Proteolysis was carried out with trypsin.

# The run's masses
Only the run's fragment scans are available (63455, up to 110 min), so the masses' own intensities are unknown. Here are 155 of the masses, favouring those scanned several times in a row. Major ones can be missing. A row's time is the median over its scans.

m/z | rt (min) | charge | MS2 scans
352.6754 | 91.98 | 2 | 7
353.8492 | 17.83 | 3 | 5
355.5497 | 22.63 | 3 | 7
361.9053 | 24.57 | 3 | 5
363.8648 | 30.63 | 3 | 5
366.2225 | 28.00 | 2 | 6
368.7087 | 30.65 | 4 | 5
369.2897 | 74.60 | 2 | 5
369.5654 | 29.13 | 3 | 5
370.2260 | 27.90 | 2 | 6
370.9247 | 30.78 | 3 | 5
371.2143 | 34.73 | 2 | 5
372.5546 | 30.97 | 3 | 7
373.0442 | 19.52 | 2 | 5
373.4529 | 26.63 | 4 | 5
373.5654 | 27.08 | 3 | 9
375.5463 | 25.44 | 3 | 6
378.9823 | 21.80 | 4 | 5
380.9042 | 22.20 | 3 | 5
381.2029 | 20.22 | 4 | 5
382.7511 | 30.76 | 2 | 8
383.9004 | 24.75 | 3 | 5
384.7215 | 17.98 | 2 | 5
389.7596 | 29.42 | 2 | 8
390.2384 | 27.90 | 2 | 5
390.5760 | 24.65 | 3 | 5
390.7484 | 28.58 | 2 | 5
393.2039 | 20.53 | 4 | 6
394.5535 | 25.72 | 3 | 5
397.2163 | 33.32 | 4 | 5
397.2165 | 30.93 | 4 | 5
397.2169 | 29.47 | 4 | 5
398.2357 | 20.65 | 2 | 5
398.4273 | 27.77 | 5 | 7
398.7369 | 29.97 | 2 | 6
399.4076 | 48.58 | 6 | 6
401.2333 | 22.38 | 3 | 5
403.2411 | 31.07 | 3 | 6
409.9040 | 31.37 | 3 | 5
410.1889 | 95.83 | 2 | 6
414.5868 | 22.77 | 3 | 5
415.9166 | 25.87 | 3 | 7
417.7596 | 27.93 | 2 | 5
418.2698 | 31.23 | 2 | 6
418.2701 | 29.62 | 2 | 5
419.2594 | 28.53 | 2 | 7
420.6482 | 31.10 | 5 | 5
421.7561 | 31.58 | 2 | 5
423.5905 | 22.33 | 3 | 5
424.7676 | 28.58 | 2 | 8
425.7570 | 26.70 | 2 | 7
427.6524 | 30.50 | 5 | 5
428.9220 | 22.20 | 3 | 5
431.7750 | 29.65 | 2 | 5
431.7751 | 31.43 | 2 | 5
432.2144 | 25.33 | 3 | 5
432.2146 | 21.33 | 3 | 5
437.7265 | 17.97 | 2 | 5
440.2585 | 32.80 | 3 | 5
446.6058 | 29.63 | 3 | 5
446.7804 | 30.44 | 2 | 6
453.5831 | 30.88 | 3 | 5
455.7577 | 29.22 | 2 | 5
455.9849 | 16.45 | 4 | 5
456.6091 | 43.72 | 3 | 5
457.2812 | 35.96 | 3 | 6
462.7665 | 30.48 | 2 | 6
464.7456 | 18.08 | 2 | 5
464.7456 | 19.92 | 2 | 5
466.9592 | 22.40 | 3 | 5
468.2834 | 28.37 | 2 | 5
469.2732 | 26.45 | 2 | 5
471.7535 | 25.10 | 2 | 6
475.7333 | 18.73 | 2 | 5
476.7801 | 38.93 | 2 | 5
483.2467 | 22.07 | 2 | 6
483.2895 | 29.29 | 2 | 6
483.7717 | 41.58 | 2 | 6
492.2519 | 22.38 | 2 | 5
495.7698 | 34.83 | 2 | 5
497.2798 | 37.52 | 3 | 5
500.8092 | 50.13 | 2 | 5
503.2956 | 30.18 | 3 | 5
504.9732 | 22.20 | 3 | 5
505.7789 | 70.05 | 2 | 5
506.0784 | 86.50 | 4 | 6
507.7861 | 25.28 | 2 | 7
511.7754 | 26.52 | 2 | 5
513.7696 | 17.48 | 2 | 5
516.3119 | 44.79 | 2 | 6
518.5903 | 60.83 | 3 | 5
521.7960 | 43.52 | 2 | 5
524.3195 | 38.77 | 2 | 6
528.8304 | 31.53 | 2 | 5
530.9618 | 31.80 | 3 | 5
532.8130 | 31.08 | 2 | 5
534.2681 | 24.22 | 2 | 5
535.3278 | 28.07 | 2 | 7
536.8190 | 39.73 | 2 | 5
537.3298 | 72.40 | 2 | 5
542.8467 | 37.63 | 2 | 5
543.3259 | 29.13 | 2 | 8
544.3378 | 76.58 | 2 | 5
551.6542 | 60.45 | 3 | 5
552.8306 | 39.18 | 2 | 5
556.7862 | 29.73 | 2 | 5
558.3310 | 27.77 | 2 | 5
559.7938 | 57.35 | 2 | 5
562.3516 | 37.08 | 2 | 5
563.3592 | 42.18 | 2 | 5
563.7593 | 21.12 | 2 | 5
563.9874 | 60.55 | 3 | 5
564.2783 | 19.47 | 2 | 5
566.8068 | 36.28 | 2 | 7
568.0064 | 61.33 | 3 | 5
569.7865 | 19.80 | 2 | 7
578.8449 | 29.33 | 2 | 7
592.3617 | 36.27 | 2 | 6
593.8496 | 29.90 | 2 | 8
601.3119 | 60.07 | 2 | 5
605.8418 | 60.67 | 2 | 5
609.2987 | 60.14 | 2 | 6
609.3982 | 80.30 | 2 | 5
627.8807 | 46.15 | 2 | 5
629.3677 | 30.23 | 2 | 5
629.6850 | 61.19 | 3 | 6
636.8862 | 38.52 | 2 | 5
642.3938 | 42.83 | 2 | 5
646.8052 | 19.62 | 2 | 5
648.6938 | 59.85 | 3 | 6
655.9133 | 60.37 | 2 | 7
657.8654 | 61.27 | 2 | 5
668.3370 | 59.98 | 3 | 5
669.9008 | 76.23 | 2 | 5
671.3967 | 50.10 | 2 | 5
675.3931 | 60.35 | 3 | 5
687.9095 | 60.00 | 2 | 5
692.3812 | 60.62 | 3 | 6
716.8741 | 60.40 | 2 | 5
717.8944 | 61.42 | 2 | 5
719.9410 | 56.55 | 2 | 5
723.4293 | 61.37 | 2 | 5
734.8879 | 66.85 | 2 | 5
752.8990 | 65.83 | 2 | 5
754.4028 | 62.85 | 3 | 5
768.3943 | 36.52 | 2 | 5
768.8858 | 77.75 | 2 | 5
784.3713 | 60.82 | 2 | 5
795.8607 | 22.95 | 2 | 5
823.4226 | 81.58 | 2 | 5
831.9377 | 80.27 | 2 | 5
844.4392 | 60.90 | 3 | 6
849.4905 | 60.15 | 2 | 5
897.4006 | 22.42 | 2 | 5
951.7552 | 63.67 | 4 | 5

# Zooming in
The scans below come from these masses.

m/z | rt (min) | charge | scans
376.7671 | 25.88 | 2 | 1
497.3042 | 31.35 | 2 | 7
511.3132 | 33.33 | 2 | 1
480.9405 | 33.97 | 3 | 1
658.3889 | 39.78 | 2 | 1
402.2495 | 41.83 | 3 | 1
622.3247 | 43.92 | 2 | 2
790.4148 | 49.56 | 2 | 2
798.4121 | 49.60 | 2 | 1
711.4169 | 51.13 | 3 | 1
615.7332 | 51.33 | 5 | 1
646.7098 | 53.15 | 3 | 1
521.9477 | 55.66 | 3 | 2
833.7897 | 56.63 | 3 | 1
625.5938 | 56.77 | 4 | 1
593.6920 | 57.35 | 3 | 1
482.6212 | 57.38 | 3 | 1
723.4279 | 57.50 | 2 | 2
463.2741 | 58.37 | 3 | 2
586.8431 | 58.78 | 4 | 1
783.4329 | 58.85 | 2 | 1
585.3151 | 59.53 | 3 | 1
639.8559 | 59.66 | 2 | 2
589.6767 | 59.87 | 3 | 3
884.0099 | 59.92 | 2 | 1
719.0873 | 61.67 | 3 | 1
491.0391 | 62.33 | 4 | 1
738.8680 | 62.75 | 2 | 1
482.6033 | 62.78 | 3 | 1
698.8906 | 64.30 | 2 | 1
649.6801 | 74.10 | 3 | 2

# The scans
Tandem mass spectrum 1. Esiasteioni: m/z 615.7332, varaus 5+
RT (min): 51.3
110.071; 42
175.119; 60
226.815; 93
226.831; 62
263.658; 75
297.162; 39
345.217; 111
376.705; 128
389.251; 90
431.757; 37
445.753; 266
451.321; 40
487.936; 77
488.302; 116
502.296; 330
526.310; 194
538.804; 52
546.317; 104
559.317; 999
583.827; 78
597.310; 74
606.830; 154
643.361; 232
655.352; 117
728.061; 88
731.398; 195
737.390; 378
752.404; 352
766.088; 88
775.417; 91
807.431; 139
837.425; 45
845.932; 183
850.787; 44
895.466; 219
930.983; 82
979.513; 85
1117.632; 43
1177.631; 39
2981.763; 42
Assignment: [TMTpro]-RLDSNLNPAVNDQRPTNLPEHTLR [0.99]
Interpreted peaks: 175.12 (y1), 389.25 (y3), 526.31 (y4), 263.66 (y4^2), 655.35 (y5), 752.40 (y6), 376.71 (y6^2), 1177.63 (y10), 731.40 (y12^2), 487.94 (y12^3), 845.93 (y14^2), 895.47 (y15^2), 597.31 (y15^3), 930.98 (y16^2), 345.22 (b3^2), 445.75 (b5^2), 502.30 (b6^2), 1117.63 (b7), 559.32 (b7^2), 643.36 (b9^2), 807.43 (b12^2), 737.39 (b17^3), 837.43 (y14-NH3^2), 110.07 (H immonium)

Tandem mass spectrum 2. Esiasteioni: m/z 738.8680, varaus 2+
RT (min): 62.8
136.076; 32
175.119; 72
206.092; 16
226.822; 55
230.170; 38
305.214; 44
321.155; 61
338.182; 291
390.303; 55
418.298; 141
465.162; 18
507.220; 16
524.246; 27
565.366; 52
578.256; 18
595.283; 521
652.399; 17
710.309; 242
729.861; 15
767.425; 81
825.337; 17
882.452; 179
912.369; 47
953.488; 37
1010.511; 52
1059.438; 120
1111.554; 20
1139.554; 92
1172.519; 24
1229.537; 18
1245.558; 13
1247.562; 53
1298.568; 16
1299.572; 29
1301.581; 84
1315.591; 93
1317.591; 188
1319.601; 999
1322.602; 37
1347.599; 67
Assignment: [TMTpro]-LFSDDAGEYR [0.99]
Interpreted peaks: 175.12 (y1), 338.18 (y2), 524.25 (y4), 595.28 (y5), 710.31 (y6), 825.34 (y7), 912.37 (y8), 1059.44 (y9), 418.30 (b1), 565.37 (b2), 652.40 (b3), 767.43 (b4), 882.45 (b5), 953.49 (b6), 1010.51 (b7), 1139.55 (b8), 321.16 (y2-NH3), 507.22 (y4-NH3), 578.26 (y5-NH3), 390.30 (a1), 1111.55 (a8), 729.86 (precursor-H2O^2), 465.16 (internal FSDD), 136.08 (Y immonium), 305.21 (intact tag)

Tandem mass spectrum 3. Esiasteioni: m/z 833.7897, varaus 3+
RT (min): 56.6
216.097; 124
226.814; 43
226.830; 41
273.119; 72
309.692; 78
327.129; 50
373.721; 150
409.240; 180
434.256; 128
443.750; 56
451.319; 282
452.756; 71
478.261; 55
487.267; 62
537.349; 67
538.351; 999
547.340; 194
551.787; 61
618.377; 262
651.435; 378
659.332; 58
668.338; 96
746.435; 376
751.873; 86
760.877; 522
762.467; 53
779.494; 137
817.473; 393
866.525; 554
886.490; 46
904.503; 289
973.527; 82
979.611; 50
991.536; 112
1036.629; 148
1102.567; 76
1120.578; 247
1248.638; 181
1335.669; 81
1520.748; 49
Assignment: [TMTpro]-EIAQASSEQSQGISQISK[TMTpro] [0.99]
Interpreted peaks: 451.32 (y1), 538.35 (y2), 651.44 (y3), 779.49 (y4), 866.53 (y5), 979.61 (y6), 1036.63 (y7), 434.26 (b1), 547.34 (b2), 618.38 (b3), 746.44 (b4), 817.47 (b5), 904.50 (b6), 991.54 (b7), 1120.58 (b8), 1248.64 (b9), 1335.67 (b10), 1520.75 (b12), 762.47 (y4-NH3), 886.49 (b6-H2O), 973.53 (b7-H2O), 1102.57 (b8-H2O), 216.10 (internal QS), 273.12 (internal SQG)

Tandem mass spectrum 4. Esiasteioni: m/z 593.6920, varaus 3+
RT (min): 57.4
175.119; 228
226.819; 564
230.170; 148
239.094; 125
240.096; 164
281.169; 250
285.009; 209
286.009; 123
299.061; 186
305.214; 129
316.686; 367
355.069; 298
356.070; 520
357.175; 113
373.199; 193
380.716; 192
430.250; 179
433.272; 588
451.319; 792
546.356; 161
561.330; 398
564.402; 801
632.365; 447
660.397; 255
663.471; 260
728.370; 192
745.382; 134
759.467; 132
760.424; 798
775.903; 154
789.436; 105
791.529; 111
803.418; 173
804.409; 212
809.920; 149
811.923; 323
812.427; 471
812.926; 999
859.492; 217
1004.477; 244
Assignment: [TMTpro]-QQAQVEQVLK[TMTpro] [0.99]
Interpreted peaks: 451.32 (y1), 564.40 (y2), 663.47 (y3), 791.53 (y4), 433.27 (b1), 561.33 (b2), 632.37 (b3), 760.42 (b4), 859.49 (b5), 357.18 (internal QVE), 305.21 (intact tag)

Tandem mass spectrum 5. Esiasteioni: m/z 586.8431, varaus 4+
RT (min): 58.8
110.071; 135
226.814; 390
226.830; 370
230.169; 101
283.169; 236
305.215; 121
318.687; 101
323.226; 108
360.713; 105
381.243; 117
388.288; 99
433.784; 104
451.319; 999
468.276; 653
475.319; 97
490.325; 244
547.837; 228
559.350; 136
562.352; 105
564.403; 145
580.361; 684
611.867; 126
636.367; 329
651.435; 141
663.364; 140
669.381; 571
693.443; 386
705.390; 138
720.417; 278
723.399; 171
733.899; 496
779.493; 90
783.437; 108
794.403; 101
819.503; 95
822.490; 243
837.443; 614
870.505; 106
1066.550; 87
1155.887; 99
Assignment: [TMTpro]-K[TMTpro]ELDQDEVQSLK[TMTpro] [0.99]
Interpreted peaks: 451.32 (y1), 564.40 (y2), 651.44 (y3), 779.49 (y4), 433.78 (b2^2), 490.33 (b3^2), 547.84 (b4^2), 611.87 (b5^2), 669.38 (b6^2), 733.90 (b7^2), 783.44 (b8^2), 381.24 (y4-H2O^2), 305.22 (intact tag)
Another precursor seems to contribute: [TMTpro]-YPASNVEIEK[TMTpro] (3+), giving 580.36 (y2), 636.37 (b3), 693.44 (y3), 723.40 (b4), 822.49 (y4), 837.44 (b5)

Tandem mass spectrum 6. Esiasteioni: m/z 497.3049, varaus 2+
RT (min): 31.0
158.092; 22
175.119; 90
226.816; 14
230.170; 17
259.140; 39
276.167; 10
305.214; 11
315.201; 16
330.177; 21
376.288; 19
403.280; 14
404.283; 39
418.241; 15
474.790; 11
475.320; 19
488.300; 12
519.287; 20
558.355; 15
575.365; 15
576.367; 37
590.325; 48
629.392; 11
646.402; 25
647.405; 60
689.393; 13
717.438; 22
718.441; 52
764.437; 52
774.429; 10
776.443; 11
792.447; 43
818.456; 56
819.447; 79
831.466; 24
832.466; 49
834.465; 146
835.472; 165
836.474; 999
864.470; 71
Assignment: [TMTpro]-VATAATR [0.99]
Interpreted peaks: 175.12 (y1), 276.17 (y2), 418.24 (y4), 519.29 (y5), 590.33 (y6), 404.28 (b1), 475.32 (b2), 576.37 (b3), 647.41 (b4), 718.44 (b5), 158.09 (y1-NH3), 259.14 (y2-NH3), 330.18 (y3-NH3), 558.36 (b3-H2O), 629.39 (b4-H2O), 376.29 (a1), 488.30 (precursor-H2O^2), 305.21 (intact tag)

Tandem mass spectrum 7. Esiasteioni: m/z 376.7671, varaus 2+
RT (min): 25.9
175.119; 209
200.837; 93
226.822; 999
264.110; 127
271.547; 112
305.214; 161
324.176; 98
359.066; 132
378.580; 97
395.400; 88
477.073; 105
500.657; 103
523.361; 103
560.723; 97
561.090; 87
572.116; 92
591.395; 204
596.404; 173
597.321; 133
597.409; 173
Assignment: no confident match

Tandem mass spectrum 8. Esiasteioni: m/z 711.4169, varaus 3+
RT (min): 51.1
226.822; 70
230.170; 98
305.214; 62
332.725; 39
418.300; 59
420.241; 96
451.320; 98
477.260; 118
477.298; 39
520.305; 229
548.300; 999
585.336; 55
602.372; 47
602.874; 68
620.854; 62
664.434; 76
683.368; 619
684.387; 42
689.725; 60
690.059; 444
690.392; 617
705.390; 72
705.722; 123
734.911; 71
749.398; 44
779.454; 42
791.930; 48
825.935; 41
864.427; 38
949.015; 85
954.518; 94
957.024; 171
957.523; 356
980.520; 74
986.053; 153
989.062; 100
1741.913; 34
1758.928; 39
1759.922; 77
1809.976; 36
Assignment: [TMTpro]-TK[TMTpro]DSEALDNVK[TMTpro] [0.90]
Interpreted peaks: 451.32 (y1), 664.43 (y3), 779.45 (y4), 477.30 (b3^2), 585.34 (b5^2), 620.85 (b6^2), 734.91 (b8^2), 791.93 (b9^2), 305.21 (intact tag)

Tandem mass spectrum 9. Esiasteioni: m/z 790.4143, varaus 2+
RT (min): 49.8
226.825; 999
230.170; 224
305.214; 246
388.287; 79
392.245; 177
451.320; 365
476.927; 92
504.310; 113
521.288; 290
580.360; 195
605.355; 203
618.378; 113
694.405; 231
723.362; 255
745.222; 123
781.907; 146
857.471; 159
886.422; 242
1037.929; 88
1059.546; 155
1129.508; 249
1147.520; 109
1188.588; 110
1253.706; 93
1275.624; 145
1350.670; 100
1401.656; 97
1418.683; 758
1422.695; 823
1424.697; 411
Assignment: [TMTpro]-SEW[Oxidation]YNEK[TMTpro] [0.90]
Interpreted peaks: 451.32 (y1), 580.36 (y2), 694.41 (y3), 857.47 (y4), 1059.55 (y5), 1188.59 (y6), 392.25 (b1), 521.29 (b2), 723.36 (b3), 886.42 (b4), 1129.51 (b6), 781.91 (precursor-NH3^2), 305.21 (intact tag)

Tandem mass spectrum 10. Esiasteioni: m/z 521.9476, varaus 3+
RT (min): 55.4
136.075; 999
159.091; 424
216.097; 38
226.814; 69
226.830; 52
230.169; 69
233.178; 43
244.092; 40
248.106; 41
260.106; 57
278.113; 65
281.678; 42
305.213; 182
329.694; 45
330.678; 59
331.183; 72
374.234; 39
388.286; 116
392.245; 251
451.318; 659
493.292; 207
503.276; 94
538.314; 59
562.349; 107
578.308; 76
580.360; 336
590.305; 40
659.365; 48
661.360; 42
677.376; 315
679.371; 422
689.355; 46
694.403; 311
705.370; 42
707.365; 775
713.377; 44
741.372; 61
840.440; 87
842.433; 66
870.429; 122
Against scan 9, this peptide measures about 15.99 Da lighter. Recurring here: scan 9's b1, y1, y2 and y3. Shifted by that mass: scan 9's b3 to 707.37, b4 to 870.43.
Assignment: [TMTpro]-SEWYNEK[TMTpro] [0.98]
Interpreted peaks: 451.32 (y1), 580.36 (y2), 694.40 (y3), 392.25 (b1), 707.37 (b3), 870.43 (b4), 562.35 (y2-H2O), 281.68 (y2-H2O^2), 677.38 (y3-NH3), 840.44 (y4-NH3), 503.28 (b2-H2O), 689.36 (b3-H2O), 493.29 (a2), 679.37 (a3), 842.43 (a4), 216.10 (internal NE-CO), 244.09 (internal NE), 278.11 (internal YN), 136.08 (Y immonium), 159.09 (W immonium), 305.21 (intact tag)

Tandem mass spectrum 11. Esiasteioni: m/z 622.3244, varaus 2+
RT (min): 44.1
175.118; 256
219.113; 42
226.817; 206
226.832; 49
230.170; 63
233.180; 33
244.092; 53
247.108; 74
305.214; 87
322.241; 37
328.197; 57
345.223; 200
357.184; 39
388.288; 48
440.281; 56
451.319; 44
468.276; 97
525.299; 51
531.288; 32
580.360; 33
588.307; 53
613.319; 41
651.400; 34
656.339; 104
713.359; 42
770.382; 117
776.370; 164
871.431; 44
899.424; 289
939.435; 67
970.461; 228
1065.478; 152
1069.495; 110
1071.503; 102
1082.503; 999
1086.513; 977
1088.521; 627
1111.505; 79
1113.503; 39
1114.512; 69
Assignment: [TMTpro]-YGMGGEAVR [0.99]
Interpreted peaks: 175.12 (y1), 345.22 (y3), 531.29 (y5), 588.31 (y6), 776.37 (y8), 468.28 (b1), 525.30 (b2), 656.34 (b3), 713.36 (b4), 770.38 (b5), 899.42 (b6), 970.46 (b7), 328.20 (y3-NH3), 440.28 (a1), 871.43 (a6), 613.32 (precursor-H2O^2), 244.09 (internal GGE), 305.21 (intact tag)

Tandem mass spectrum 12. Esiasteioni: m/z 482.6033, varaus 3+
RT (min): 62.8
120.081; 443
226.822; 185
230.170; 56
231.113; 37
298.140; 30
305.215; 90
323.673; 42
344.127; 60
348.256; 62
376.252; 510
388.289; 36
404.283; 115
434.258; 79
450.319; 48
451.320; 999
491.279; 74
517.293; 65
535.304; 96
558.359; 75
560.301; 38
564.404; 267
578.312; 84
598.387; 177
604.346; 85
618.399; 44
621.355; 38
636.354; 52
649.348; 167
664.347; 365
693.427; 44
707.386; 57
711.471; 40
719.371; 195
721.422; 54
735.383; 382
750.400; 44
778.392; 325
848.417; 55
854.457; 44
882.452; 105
Assignment: [TMTpro]-APMDEFK[TMTpro] [0.98]
Interpreted peaks: 451.32 (y1), 598.39 (y2), 376.25 (b1), 604.35 (b3), 719.37 (b4), 848.42 (b5), 348.26 (a1), 344.13 (internal PMD), 120.08 (F immonium), 305.22 (intact tag)

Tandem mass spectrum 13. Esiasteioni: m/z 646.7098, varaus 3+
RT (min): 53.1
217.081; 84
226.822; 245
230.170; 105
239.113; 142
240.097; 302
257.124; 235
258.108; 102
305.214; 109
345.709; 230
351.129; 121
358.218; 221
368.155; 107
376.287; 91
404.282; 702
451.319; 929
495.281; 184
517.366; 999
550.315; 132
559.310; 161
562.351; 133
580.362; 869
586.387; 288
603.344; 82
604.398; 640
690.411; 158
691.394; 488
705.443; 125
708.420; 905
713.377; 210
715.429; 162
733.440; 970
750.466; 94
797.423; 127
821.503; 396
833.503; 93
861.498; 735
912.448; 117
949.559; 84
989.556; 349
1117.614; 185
Assignment: [TMTpro]-VISEQQQIQEK[TMTpro] [0.99]
Interpreted peaks: 451.32 (y1), 580.36 (y2), 708.42 (y3), 821.50 (y4), 949.56 (y5), 603.34 (y7^2), 404.28 (b1), 517.37 (b2), 604.40 (b3), 733.44 (b4), 861.50 (b5), 989.56 (b6), 1117.61 (b7), 562.35 (y2-H2O), 690.41 (y3-H2O), 691.39 (y3-NH3), 345.71 (y3-H2O^2), 586.39 (b3-H2O), 715.43 (b4-H2O), 376.29 (a1), 705.44 (a4), 833.50 (a5), 217.08 (internal SE), 240.10 (internal EQ-H2O), 257.12 (internal QQ), 258.11 (internal EQ), 305.21 (intact tag)
Another precursor seems to contribute: [TMTpro]-TSGYVTLDGHEVVTR (3+), giving 550.32 (b3), 713.38 (b4), 797.42 (y7), 912.45 (y8)

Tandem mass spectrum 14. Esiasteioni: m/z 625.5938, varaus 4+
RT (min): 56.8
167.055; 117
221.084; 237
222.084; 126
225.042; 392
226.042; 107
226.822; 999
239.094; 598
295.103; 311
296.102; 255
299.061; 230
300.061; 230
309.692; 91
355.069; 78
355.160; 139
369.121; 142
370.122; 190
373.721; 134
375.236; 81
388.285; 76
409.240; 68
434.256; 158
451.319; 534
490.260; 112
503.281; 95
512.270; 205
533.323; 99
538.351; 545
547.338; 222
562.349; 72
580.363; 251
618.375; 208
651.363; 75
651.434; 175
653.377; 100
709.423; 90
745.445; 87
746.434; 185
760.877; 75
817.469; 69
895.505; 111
The same neutral mass as scan 3, at another charge and at about the same time. The peaks in common include scan 3's b1, b2, b3, b4, b5, y1, y2 and y3.
Assignment: [TMTpro]-EIAQASSEQSQGISQISK[TMTpro] [0.90]
Interpreted peaks: 451.32 (y1), 538.35 (y2), 651.43 (y3), 434.26 (b1), 547.34 (b2), 618.38 (b3), 746.43 (b4), 817.47 (b5)

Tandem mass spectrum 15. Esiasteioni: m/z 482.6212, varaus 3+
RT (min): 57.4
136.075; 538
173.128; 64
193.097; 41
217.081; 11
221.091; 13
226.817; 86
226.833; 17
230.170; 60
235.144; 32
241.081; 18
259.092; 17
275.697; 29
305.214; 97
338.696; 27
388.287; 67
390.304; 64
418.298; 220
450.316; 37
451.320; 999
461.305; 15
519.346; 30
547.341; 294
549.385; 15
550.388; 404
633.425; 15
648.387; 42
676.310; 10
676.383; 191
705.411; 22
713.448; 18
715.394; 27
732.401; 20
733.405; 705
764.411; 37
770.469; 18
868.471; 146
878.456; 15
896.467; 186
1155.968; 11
Assignment: [TMTpro]-LEEGYVK[TMTpro] [0.99]
Interpreted peaks: 451.32 (y1), 550.39 (y2), 275.70 (y2^2), 713.45 (y3), 770.47 (y4), 418.30 (b1), 547.34 (b2), 676.38 (b3), 733.41 (b4), 896.47 (b5), 715.39 (b4-H2O), 878.46 (b5-H2O), 390.30 (a1), 519.35 (a2), 648.39 (a3), 705.41 (a4), 868.47 (a5), 193.10 (internal GY-CO), 221.09 (internal GY), 241.08 (internal EE-H2O), 259.09 (internal EE), 136.08 (Y immonium), 305.21 (intact tag)

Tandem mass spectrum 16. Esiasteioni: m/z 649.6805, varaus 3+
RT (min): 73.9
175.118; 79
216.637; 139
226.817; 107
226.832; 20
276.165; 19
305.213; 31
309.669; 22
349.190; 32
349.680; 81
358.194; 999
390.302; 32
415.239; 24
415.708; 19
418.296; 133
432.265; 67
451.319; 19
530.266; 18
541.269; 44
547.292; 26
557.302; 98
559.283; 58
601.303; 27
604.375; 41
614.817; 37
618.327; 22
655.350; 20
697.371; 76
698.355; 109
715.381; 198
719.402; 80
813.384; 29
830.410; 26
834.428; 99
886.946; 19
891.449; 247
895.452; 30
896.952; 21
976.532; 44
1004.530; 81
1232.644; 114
Assignment: [TMTpro]-LWDDGIIDPADTRR [0.50]; alternatively [TMTpro]-IWDDGIIDPADTRR [0.50]
The I/L forms fit the peaks equally well.
Interpreted peaks, assuming the first: 175.12 (y1), 432.27 (y3), 216.64 (y3^2), 547.29 (y4), 618.33 (y5), 309.67 (y5^2), 715.38 (y6), 358.19 (y6^2), 830.41 (y7), 415.71 (y7^2), 557.30 (y10^2), 614.82 (y11^2), 418.30 (b1), 604.38 (b2), 719.40 (b3), 834.43 (b4), 891.45 (b5), 1004.53 (b6), 1232.64 (b8), 415.24 (y3-NH3), 530.27 (y4-NH3), 601.30 (y5-NH3), 697.37 (y6-H2O), 698.36 (y6-NH3), 349.19 (y6-H2O^2), 349.68 (y6-NH3^2), 813.38 (y7-NH3), 390.30 (a1), 976.53 (a6), 541.27 (internal PADTR), 305.21 (intact tag)

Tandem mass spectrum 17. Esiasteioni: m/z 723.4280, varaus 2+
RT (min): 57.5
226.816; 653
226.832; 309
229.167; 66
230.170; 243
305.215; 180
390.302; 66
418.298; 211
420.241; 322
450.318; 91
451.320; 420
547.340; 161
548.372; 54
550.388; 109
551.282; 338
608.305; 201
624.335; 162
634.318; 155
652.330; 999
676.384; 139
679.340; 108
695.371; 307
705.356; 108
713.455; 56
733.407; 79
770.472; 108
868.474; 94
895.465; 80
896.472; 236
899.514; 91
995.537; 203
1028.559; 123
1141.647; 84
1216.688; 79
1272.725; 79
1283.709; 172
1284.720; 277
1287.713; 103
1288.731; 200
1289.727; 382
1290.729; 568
The same neutral mass as scan 15, at another charge and at about the same time. Shared peaks include scan 15's b2, b3, b4, b5, y1, y2, y3 and y4.
Assignment: [TMTpro]-LEEGYVK[TMTpro] [0.99]
Interpreted peaks: 451.32 (y1), 550.39 (y2), 713.46 (y3), 770.47 (y4), 899.51 (y5), 1028.56 (y6), 418.30 (b1), 547.34 (b2), 676.38 (b3), 733.41 (b4), 896.47 (b5), 995.54 (b6), 390.30 (a1), 868.47 (a5), 305.22 (intact tag)

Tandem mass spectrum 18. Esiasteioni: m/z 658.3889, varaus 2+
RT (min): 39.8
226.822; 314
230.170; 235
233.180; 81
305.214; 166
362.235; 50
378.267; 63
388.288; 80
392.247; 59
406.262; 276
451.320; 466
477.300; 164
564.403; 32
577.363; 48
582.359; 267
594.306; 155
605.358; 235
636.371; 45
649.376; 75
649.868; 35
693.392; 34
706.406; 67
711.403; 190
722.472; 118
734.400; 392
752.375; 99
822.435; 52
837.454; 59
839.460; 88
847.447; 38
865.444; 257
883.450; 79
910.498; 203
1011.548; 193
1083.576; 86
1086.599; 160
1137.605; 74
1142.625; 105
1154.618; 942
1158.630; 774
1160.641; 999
Assignment: [TMTpro]-SSDGTIK[TMTpro] [0.95]
Interpreted peaks: 451.32 (y1), 564.40 (y2), 722.47 (y4), 392.25 (b1), 594.31 (b3), 752.38 (b5), 847.45 (b6-H2O), 305.21 (intact tag)

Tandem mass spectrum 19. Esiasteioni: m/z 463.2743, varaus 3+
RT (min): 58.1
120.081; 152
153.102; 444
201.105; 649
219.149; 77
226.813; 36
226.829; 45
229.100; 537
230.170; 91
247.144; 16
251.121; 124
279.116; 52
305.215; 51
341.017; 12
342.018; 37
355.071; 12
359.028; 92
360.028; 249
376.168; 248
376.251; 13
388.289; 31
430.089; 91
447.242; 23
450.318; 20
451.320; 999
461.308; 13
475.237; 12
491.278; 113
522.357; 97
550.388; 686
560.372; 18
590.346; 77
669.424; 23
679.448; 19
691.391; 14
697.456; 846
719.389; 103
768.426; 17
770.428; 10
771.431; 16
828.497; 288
Assignment: [TMTpro]-ADVEFAK[TMTpro] [0.90]
Interpreted peaks: 451.32 (y1), 522.36 (y2), 669.42 (y3), 376.25 (b1), 491.28 (b2), 590.35 (b3), 719.39 (b4), 691.39 (a4), 120.08 (F immonium), 305.22 (intact tag)

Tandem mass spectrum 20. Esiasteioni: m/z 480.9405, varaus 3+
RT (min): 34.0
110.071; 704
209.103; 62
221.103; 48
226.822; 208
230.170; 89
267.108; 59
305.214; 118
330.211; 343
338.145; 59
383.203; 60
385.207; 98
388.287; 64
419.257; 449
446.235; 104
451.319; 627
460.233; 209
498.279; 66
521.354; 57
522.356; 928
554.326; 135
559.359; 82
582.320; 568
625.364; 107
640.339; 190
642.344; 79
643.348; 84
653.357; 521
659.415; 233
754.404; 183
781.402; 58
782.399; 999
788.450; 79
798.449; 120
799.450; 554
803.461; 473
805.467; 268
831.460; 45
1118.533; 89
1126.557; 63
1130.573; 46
Assignment: [TMTpro]-NYAEHAK[TMTpro] [0.99]
Interpreted peaks: 451.32 (y1), 522.36 (y2), 659.42 (y3), 330.21 (y3^2), 788.45 (y4), 419.26 (b1), 582.32 (b2), 653.36 (b3), 782.40 (b4), 460.23 (b5^2), 554.33 (a2), 625.36 (a3), 754.40 (a4), 209.10 (internal HA), 267.11 (internal EH), 338.15 (internal AEH), 110.07 (H immonium), 305.21 (intact tag)

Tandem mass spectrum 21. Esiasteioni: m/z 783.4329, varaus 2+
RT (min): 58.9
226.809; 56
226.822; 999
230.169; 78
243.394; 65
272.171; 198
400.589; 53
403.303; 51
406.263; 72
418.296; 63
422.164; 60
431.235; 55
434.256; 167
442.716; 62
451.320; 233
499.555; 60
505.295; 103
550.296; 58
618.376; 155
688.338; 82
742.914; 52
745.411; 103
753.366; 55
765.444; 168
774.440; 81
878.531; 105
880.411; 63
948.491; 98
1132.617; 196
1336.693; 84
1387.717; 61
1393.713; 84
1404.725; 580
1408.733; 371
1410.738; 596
Assignment: [TMTpro]-EAIFIQEQQR [0.99]
Interpreted peaks: 431.24 (y3), 688.34 (y5), 948.49 (y7), 1132.62 (y9), 434.26 (b1), 505.30 (b2), 618.38 (b3), 765.44 (b4), 878.53 (b5), 406.26 (a1), 774.44 (precursor-H2O^2)

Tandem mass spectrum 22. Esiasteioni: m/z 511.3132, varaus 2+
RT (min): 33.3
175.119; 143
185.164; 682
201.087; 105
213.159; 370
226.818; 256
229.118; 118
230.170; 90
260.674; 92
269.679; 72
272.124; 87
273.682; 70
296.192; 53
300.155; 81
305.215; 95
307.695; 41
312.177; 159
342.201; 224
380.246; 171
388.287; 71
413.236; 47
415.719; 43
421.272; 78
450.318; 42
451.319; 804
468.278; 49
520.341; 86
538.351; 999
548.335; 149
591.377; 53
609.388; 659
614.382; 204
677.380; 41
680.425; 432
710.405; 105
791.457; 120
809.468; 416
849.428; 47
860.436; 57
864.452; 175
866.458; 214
Assignment: LVEAASK[TMTpro] [0.99]
Interpreted peaks: 451.32 (y1), 538.35 (y2), 609.39 (y3), 680.43 (y4), 809.47 (y5), 213.16 (b2), 342.20 (b3), 413.24 (b4), 520.34 (y2-H2O), 591.38 (y3-H2O), 791.46 (y5-H2O), 185.16 (a2), 201.09 (internal EA), 229.12 (internal VE), 272.12 (internal EAA), 300.16 (internal VEA), 305.22 (intact tag)

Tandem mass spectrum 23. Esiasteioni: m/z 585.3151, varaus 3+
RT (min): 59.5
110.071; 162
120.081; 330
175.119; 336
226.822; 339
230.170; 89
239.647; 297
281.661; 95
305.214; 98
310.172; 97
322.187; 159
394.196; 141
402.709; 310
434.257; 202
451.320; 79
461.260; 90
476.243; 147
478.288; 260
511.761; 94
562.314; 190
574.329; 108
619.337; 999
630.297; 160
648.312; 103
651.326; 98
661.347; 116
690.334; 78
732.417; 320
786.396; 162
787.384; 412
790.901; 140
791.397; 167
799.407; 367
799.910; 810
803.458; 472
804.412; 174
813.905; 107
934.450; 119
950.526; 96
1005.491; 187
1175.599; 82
Assignment: [TMTpro]-EQGIAFPNDFRR [0.99]
Interpreted peaks: 175.12 (y1), 478.29 (y3), 239.65 (y3^2), 804.41 (y6), 402.71 (y6^2), 476.24 (y7^2), 511.76 (y8^2), 434.26 (b1), 562.31 (b2), 619.34 (b3), 732.42 (b4), 803.46 (b5), 950.53 (b6), 461.26 (y3-NH3), 690.33 (y5-NH3), 786.40 (y6-H2O), 787.38 (y6-NH3), 394.20 (y6-NH3^2), 934.45 (y7-NH3), 1005.49 (y8-NH3), 1175.60 (y10-NH3), 630.30 (internal PNDFR), 120.08 (F immonium), 305.21 (intact tag)

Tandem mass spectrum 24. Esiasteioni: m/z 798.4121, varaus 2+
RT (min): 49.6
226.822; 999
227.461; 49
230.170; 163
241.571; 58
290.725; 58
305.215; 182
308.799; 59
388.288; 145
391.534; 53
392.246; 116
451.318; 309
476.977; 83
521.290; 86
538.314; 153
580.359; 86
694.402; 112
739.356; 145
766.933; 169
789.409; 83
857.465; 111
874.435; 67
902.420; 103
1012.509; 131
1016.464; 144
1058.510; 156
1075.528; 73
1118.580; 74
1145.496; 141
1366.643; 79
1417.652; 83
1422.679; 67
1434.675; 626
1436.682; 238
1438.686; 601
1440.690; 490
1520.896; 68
Against scan 10, the neutral mass is about 31.99 Da heavier. Shared peaks include that scan's b1, y1, y2 and y3. Moved by the same mass: scan 10's b3 to 739.36, b4 to 902.42.
Assignment: [TMTpro]-SEW[Dioxidation]YNEK[TMTpro] [0.90]
Interpreted peaks: 451.32 (y1), 580.36 (y2), 694.40 (y3), 857.47 (y4), 1075.53 (y5), 392.25 (b1), 521.29 (b2), 739.36 (b3), 902.42 (b4), 1016.46 (b5), 1145.50 (b6), 1058.51 (y5-NH3), 789.41 (precursor-H2O^2), 305.22 (intact tag)

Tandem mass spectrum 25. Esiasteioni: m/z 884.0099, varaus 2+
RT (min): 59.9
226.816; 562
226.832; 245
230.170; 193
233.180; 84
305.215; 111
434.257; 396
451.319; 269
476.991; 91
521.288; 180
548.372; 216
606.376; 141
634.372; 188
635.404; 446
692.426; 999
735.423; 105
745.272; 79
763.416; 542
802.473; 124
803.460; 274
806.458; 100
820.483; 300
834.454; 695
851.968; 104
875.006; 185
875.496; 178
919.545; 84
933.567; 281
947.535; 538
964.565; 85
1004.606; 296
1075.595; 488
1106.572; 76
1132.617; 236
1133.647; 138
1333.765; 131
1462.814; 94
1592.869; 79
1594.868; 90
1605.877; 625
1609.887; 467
Assignment: [TMTpro]-ESLEALQGPSK[TMTpro] [0.99]
Interpreted peaks: 451.32 (y1), 635.40 (y3), 692.43 (y4), 820.48 (y5), 933.57 (y6), 1004.61 (y7), 1133.65 (y8), 1333.77 (y10), 434.26 (b1), 521.29 (b2), 634.37 (b3), 763.42 (b4), 834.45 (b5), 947.54 (b6), 1075.60 (b7), 1132.62 (b8), 802.47 (y5-H2O), 803.46 (y5-NH3), 606.38 (a3), 735.42 (a4), 806.46 (a5), 919.55 (a6), 875.01 (precursor-H2O^2), 875.50 (precursor-NH3^2), 305.22 (intact tag)

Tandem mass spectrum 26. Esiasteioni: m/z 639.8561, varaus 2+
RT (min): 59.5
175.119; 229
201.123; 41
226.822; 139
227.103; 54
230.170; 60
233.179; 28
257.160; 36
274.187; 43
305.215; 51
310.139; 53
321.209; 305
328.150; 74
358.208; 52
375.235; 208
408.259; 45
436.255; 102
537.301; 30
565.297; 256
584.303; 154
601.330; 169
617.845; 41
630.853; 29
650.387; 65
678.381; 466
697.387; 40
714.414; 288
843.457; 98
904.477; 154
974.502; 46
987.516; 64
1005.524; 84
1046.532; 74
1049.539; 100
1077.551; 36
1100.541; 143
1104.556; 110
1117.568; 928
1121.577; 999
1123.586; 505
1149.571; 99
Assignment: [TMTpro]-MELPETVR [0.99]
Interpreted peaks: 175.12 (y1), 274.19 (y2), 375.24 (y3), 601.33 (y5), 714.41 (y6), 843.46 (y7), 436.26 (b1), 565.30 (b2), 678.38 (b3), 904.48 (b5), 1005.52 (b6), 257.16 (y2-NH3), 358.21 (y3-NH3), 584.30 (y5-NH3), 697.39 (y6-NH3), 987.52 (b6-H2O), 408.26 (a1), 537.30 (a2), 650.39 (a3), 630.85 (precursor-H2O^2), 201.12 (internal TV), 227.10 (internal PE), 310.14 (internal PET-H2O), 328.15 (internal PET), 305.22 (intact tag)

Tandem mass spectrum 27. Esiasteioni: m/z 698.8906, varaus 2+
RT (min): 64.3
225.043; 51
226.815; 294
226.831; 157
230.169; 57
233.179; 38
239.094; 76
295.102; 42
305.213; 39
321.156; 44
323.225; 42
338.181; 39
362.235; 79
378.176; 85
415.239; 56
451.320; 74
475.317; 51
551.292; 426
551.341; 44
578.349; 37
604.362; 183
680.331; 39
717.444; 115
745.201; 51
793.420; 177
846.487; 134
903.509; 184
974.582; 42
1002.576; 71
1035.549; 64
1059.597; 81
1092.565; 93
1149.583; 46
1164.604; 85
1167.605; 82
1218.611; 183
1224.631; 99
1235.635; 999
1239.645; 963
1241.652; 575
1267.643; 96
Assignment: [TMTpro]-GLELQ[Deamidated]GVGYR [0.99]
Interpreted peaks: 338.18 (y2), 551.29 (y5), 680.33 (y6), 793.42 (y7), 1035.55 (y9), 362.24 (b1), 475.32 (b2), 604.36 (b3), 717.44 (b4), 846.49 (b5), 903.51 (b6), 1002.58 (b7), 1059.60 (b8), 321.16 (y2-NH3), 378.18 (y3-NH3), 974.58 (a7), 305.21 (intact tag)

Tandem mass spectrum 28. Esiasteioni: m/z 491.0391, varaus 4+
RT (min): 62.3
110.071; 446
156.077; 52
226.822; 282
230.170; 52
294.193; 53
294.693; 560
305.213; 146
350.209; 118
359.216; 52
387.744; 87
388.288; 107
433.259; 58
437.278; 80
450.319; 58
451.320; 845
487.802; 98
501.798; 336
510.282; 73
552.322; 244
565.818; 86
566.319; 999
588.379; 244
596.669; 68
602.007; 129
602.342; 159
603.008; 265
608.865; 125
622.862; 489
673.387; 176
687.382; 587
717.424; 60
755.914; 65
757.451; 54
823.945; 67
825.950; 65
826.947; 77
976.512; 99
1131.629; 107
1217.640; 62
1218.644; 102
Assignment: [TMTpro]-LRAEVEELEHK[TMTpro] [0.99]
Interpreted peaks: 451.32 (y1), 588.38 (y2), 294.69 (y2^2), 717.42 (y3), 359.22 (y3^2), 387.74 (b4^2), 437.28 (b5^2), 501.80 (b6^2), 1131.63 (b7), 566.32 (b7^2), 622.86 (b8^2), 687.38 (b9^2), 755.91 (b10^2), 350.21 (y3-H2O^2), 757.45 (b4-NH3), 110.07 (H immonium), 305.21 (intact tag)

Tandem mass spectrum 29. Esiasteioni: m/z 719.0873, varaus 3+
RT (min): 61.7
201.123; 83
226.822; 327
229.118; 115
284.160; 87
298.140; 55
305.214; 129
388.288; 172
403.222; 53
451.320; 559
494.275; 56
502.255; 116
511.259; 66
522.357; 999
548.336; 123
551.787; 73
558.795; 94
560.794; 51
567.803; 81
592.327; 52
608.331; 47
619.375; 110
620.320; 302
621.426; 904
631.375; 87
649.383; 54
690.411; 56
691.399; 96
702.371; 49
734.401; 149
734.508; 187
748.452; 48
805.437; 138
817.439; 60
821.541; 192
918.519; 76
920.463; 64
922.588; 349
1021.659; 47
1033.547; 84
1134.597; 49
Assignment: LDAGEK[TMTpro]DTVTSIVAK[TMTpro] [0.99]
Interpreted peaks: 451.32 (y1), 522.36 (y2), 621.43 (y3), 734.51 (y4), 821.54 (y5), 922.59 (y6), 1021.66 (y7), 619.38 (y9^2), 229.12 (b2), 918.52 (b6), 1033.55 (b7), 1134.60 (b8), 567.80 (b8^2), 558.80 (b8-H2O^2), 608.33 (b9-H2O^2), 702.37 (b11-H2O^2), 201.12 (a2), 548.34 (internal K[TMTpro]D), 631.38 (internal K[TMTpro]DT-H2O), 649.38 (internal K[TMTpro]DT), 690.41 (internal AGEK[TMTpro]), 734.40 (internal GEK[TMTpro]D), 748.45 (internal K[TMTpro]DTV), 305.21 (intact tag)

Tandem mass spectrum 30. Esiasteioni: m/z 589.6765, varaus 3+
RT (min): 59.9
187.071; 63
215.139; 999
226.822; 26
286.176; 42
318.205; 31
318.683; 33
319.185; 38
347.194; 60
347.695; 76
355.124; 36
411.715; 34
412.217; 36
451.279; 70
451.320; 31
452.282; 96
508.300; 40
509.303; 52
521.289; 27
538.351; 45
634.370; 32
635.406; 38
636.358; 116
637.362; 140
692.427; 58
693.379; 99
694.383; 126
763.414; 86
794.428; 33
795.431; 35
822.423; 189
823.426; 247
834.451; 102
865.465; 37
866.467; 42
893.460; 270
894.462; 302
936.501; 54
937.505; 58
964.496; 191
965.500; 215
The same neutral mass as scan 25, at another charge and at about the same time. Recurring here: scan 25's b2, b3, b4, b5, y1, y3 and y4.
Assignment: [TMTpro]-ESLEALQGPSK[TMTpro] [0.90]
Interpreted peaks: 451.32 (y1), 538.35 (y2), 635.41 (y3), 318.21 (y3^2), 692.43 (y4), 521.29 (b2), 634.37 (b3), 763.41 (b4), 834.45 (b5)

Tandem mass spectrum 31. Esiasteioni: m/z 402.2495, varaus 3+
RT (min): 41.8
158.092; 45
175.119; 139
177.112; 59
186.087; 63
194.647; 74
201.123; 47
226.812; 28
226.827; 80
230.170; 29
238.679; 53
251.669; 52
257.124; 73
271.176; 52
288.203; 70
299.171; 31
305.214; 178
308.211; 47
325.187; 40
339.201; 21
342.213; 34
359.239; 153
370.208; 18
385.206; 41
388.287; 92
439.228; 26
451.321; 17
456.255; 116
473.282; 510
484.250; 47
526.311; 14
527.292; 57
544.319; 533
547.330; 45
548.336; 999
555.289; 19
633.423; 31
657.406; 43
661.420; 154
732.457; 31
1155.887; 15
Assignment: K[TMTpro]DLANAIR [0.90]; alternatively [TMTpro]-KDLANAIR [0.10]
Positional isomers that this scan does not fully resolve.
Interpreted peaks, assuming the first: 175.12 (y1), 288.20 (y2), 359.24 (y3), 473.28 (y4), 544.32 (y5), 657.41 (y6), 548.34 (b2), 661.42 (b3), 732.46 (b4), 158.09 (y1-NH3), 271.18 (y2-NH3), 342.21 (y3-NH3), 456.26 (y4-NH3), 527.29 (y5-NH3), 633.42 (a3), 186.09 (internal AN), 257.12 (internal ANA), 299.17 (internal LAN), 370.21 (internal LANA), 305.21 (intact tag)

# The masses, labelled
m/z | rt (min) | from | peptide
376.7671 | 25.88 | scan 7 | unlabelled
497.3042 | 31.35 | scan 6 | [TMTpro]-VATAATR
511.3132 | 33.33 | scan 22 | LVEAASK[TMTpro]
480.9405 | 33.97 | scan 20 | [TMTpro]-NYAEHAK[TMTpro]
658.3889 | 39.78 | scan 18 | [TMTpro]-SSDGTIK[TMTpro]
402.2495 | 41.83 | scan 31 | K[TMTpro]DLANAIR (site uncertain)
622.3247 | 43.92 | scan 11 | [TMTpro]-YGMGGEAVR
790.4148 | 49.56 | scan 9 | [TMTpro]-SEW[Oxidation]YNEK[TMTpro]
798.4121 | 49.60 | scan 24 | [TMTpro]-SEW[Dioxidation]YNEK[TMTpro]
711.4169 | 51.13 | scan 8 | [TMTpro]-TK[TMTpro]DSEALDNVK[TMTpro]
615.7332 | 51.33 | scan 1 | [TMTpro]-RLDSNLNPAVNDQRPTNLPEHTLR
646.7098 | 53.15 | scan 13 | [TMTpro]-VISEQQQIQEK[TMTpro]
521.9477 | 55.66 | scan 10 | [TMTpro]-SEWYNEK[TMTpro]
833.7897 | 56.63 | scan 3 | [TMTpro]-EIAQASSEQSQGISQISK[TMTpro]
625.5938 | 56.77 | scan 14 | [TMTpro]-EIAQASSEQSQGISQISK[TMTpro]
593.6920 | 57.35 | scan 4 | [TMTpro]-QQAQVEQVLK[TMTpro]
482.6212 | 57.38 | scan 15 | [TMTpro]-LEEGYVK[TMTpro]
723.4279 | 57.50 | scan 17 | [TMTpro]-LEEGYVK[TMTpro]
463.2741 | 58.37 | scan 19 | [TMTpro]-ADVEFAK[TMTpro]
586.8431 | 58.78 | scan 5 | [TMTpro]-K[TMTpro]ELDQDEVQSLK[TMTpro]
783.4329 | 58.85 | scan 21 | [TMTpro]-EAIFIQEQQR
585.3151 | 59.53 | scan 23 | [TMTpro]-EQGIAFPNDFRR
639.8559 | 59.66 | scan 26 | [TMTpro]-MELPETVR
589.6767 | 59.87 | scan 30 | [TMTpro]-ESLEALQGPSK[TMTpro]
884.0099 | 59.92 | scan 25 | [TMTpro]-ESLEALQGPSK[TMTpro]
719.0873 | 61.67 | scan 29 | LDAGEK[TMTpro]DTVTSIVAK[TMTpro]
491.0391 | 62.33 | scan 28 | [TMTpro]-LRAEVEELEHK[TMTpro]
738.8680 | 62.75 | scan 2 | [TMTpro]-LFSDDAGEYR
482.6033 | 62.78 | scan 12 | [TMTpro]-APMDEFK[TMTpro]
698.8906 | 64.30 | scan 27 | [TMTpro]-GLELQ[Deamidated]GVGYR
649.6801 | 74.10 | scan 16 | [TMTpro]-LWDDGIIDPADTRR (I or L uncertain)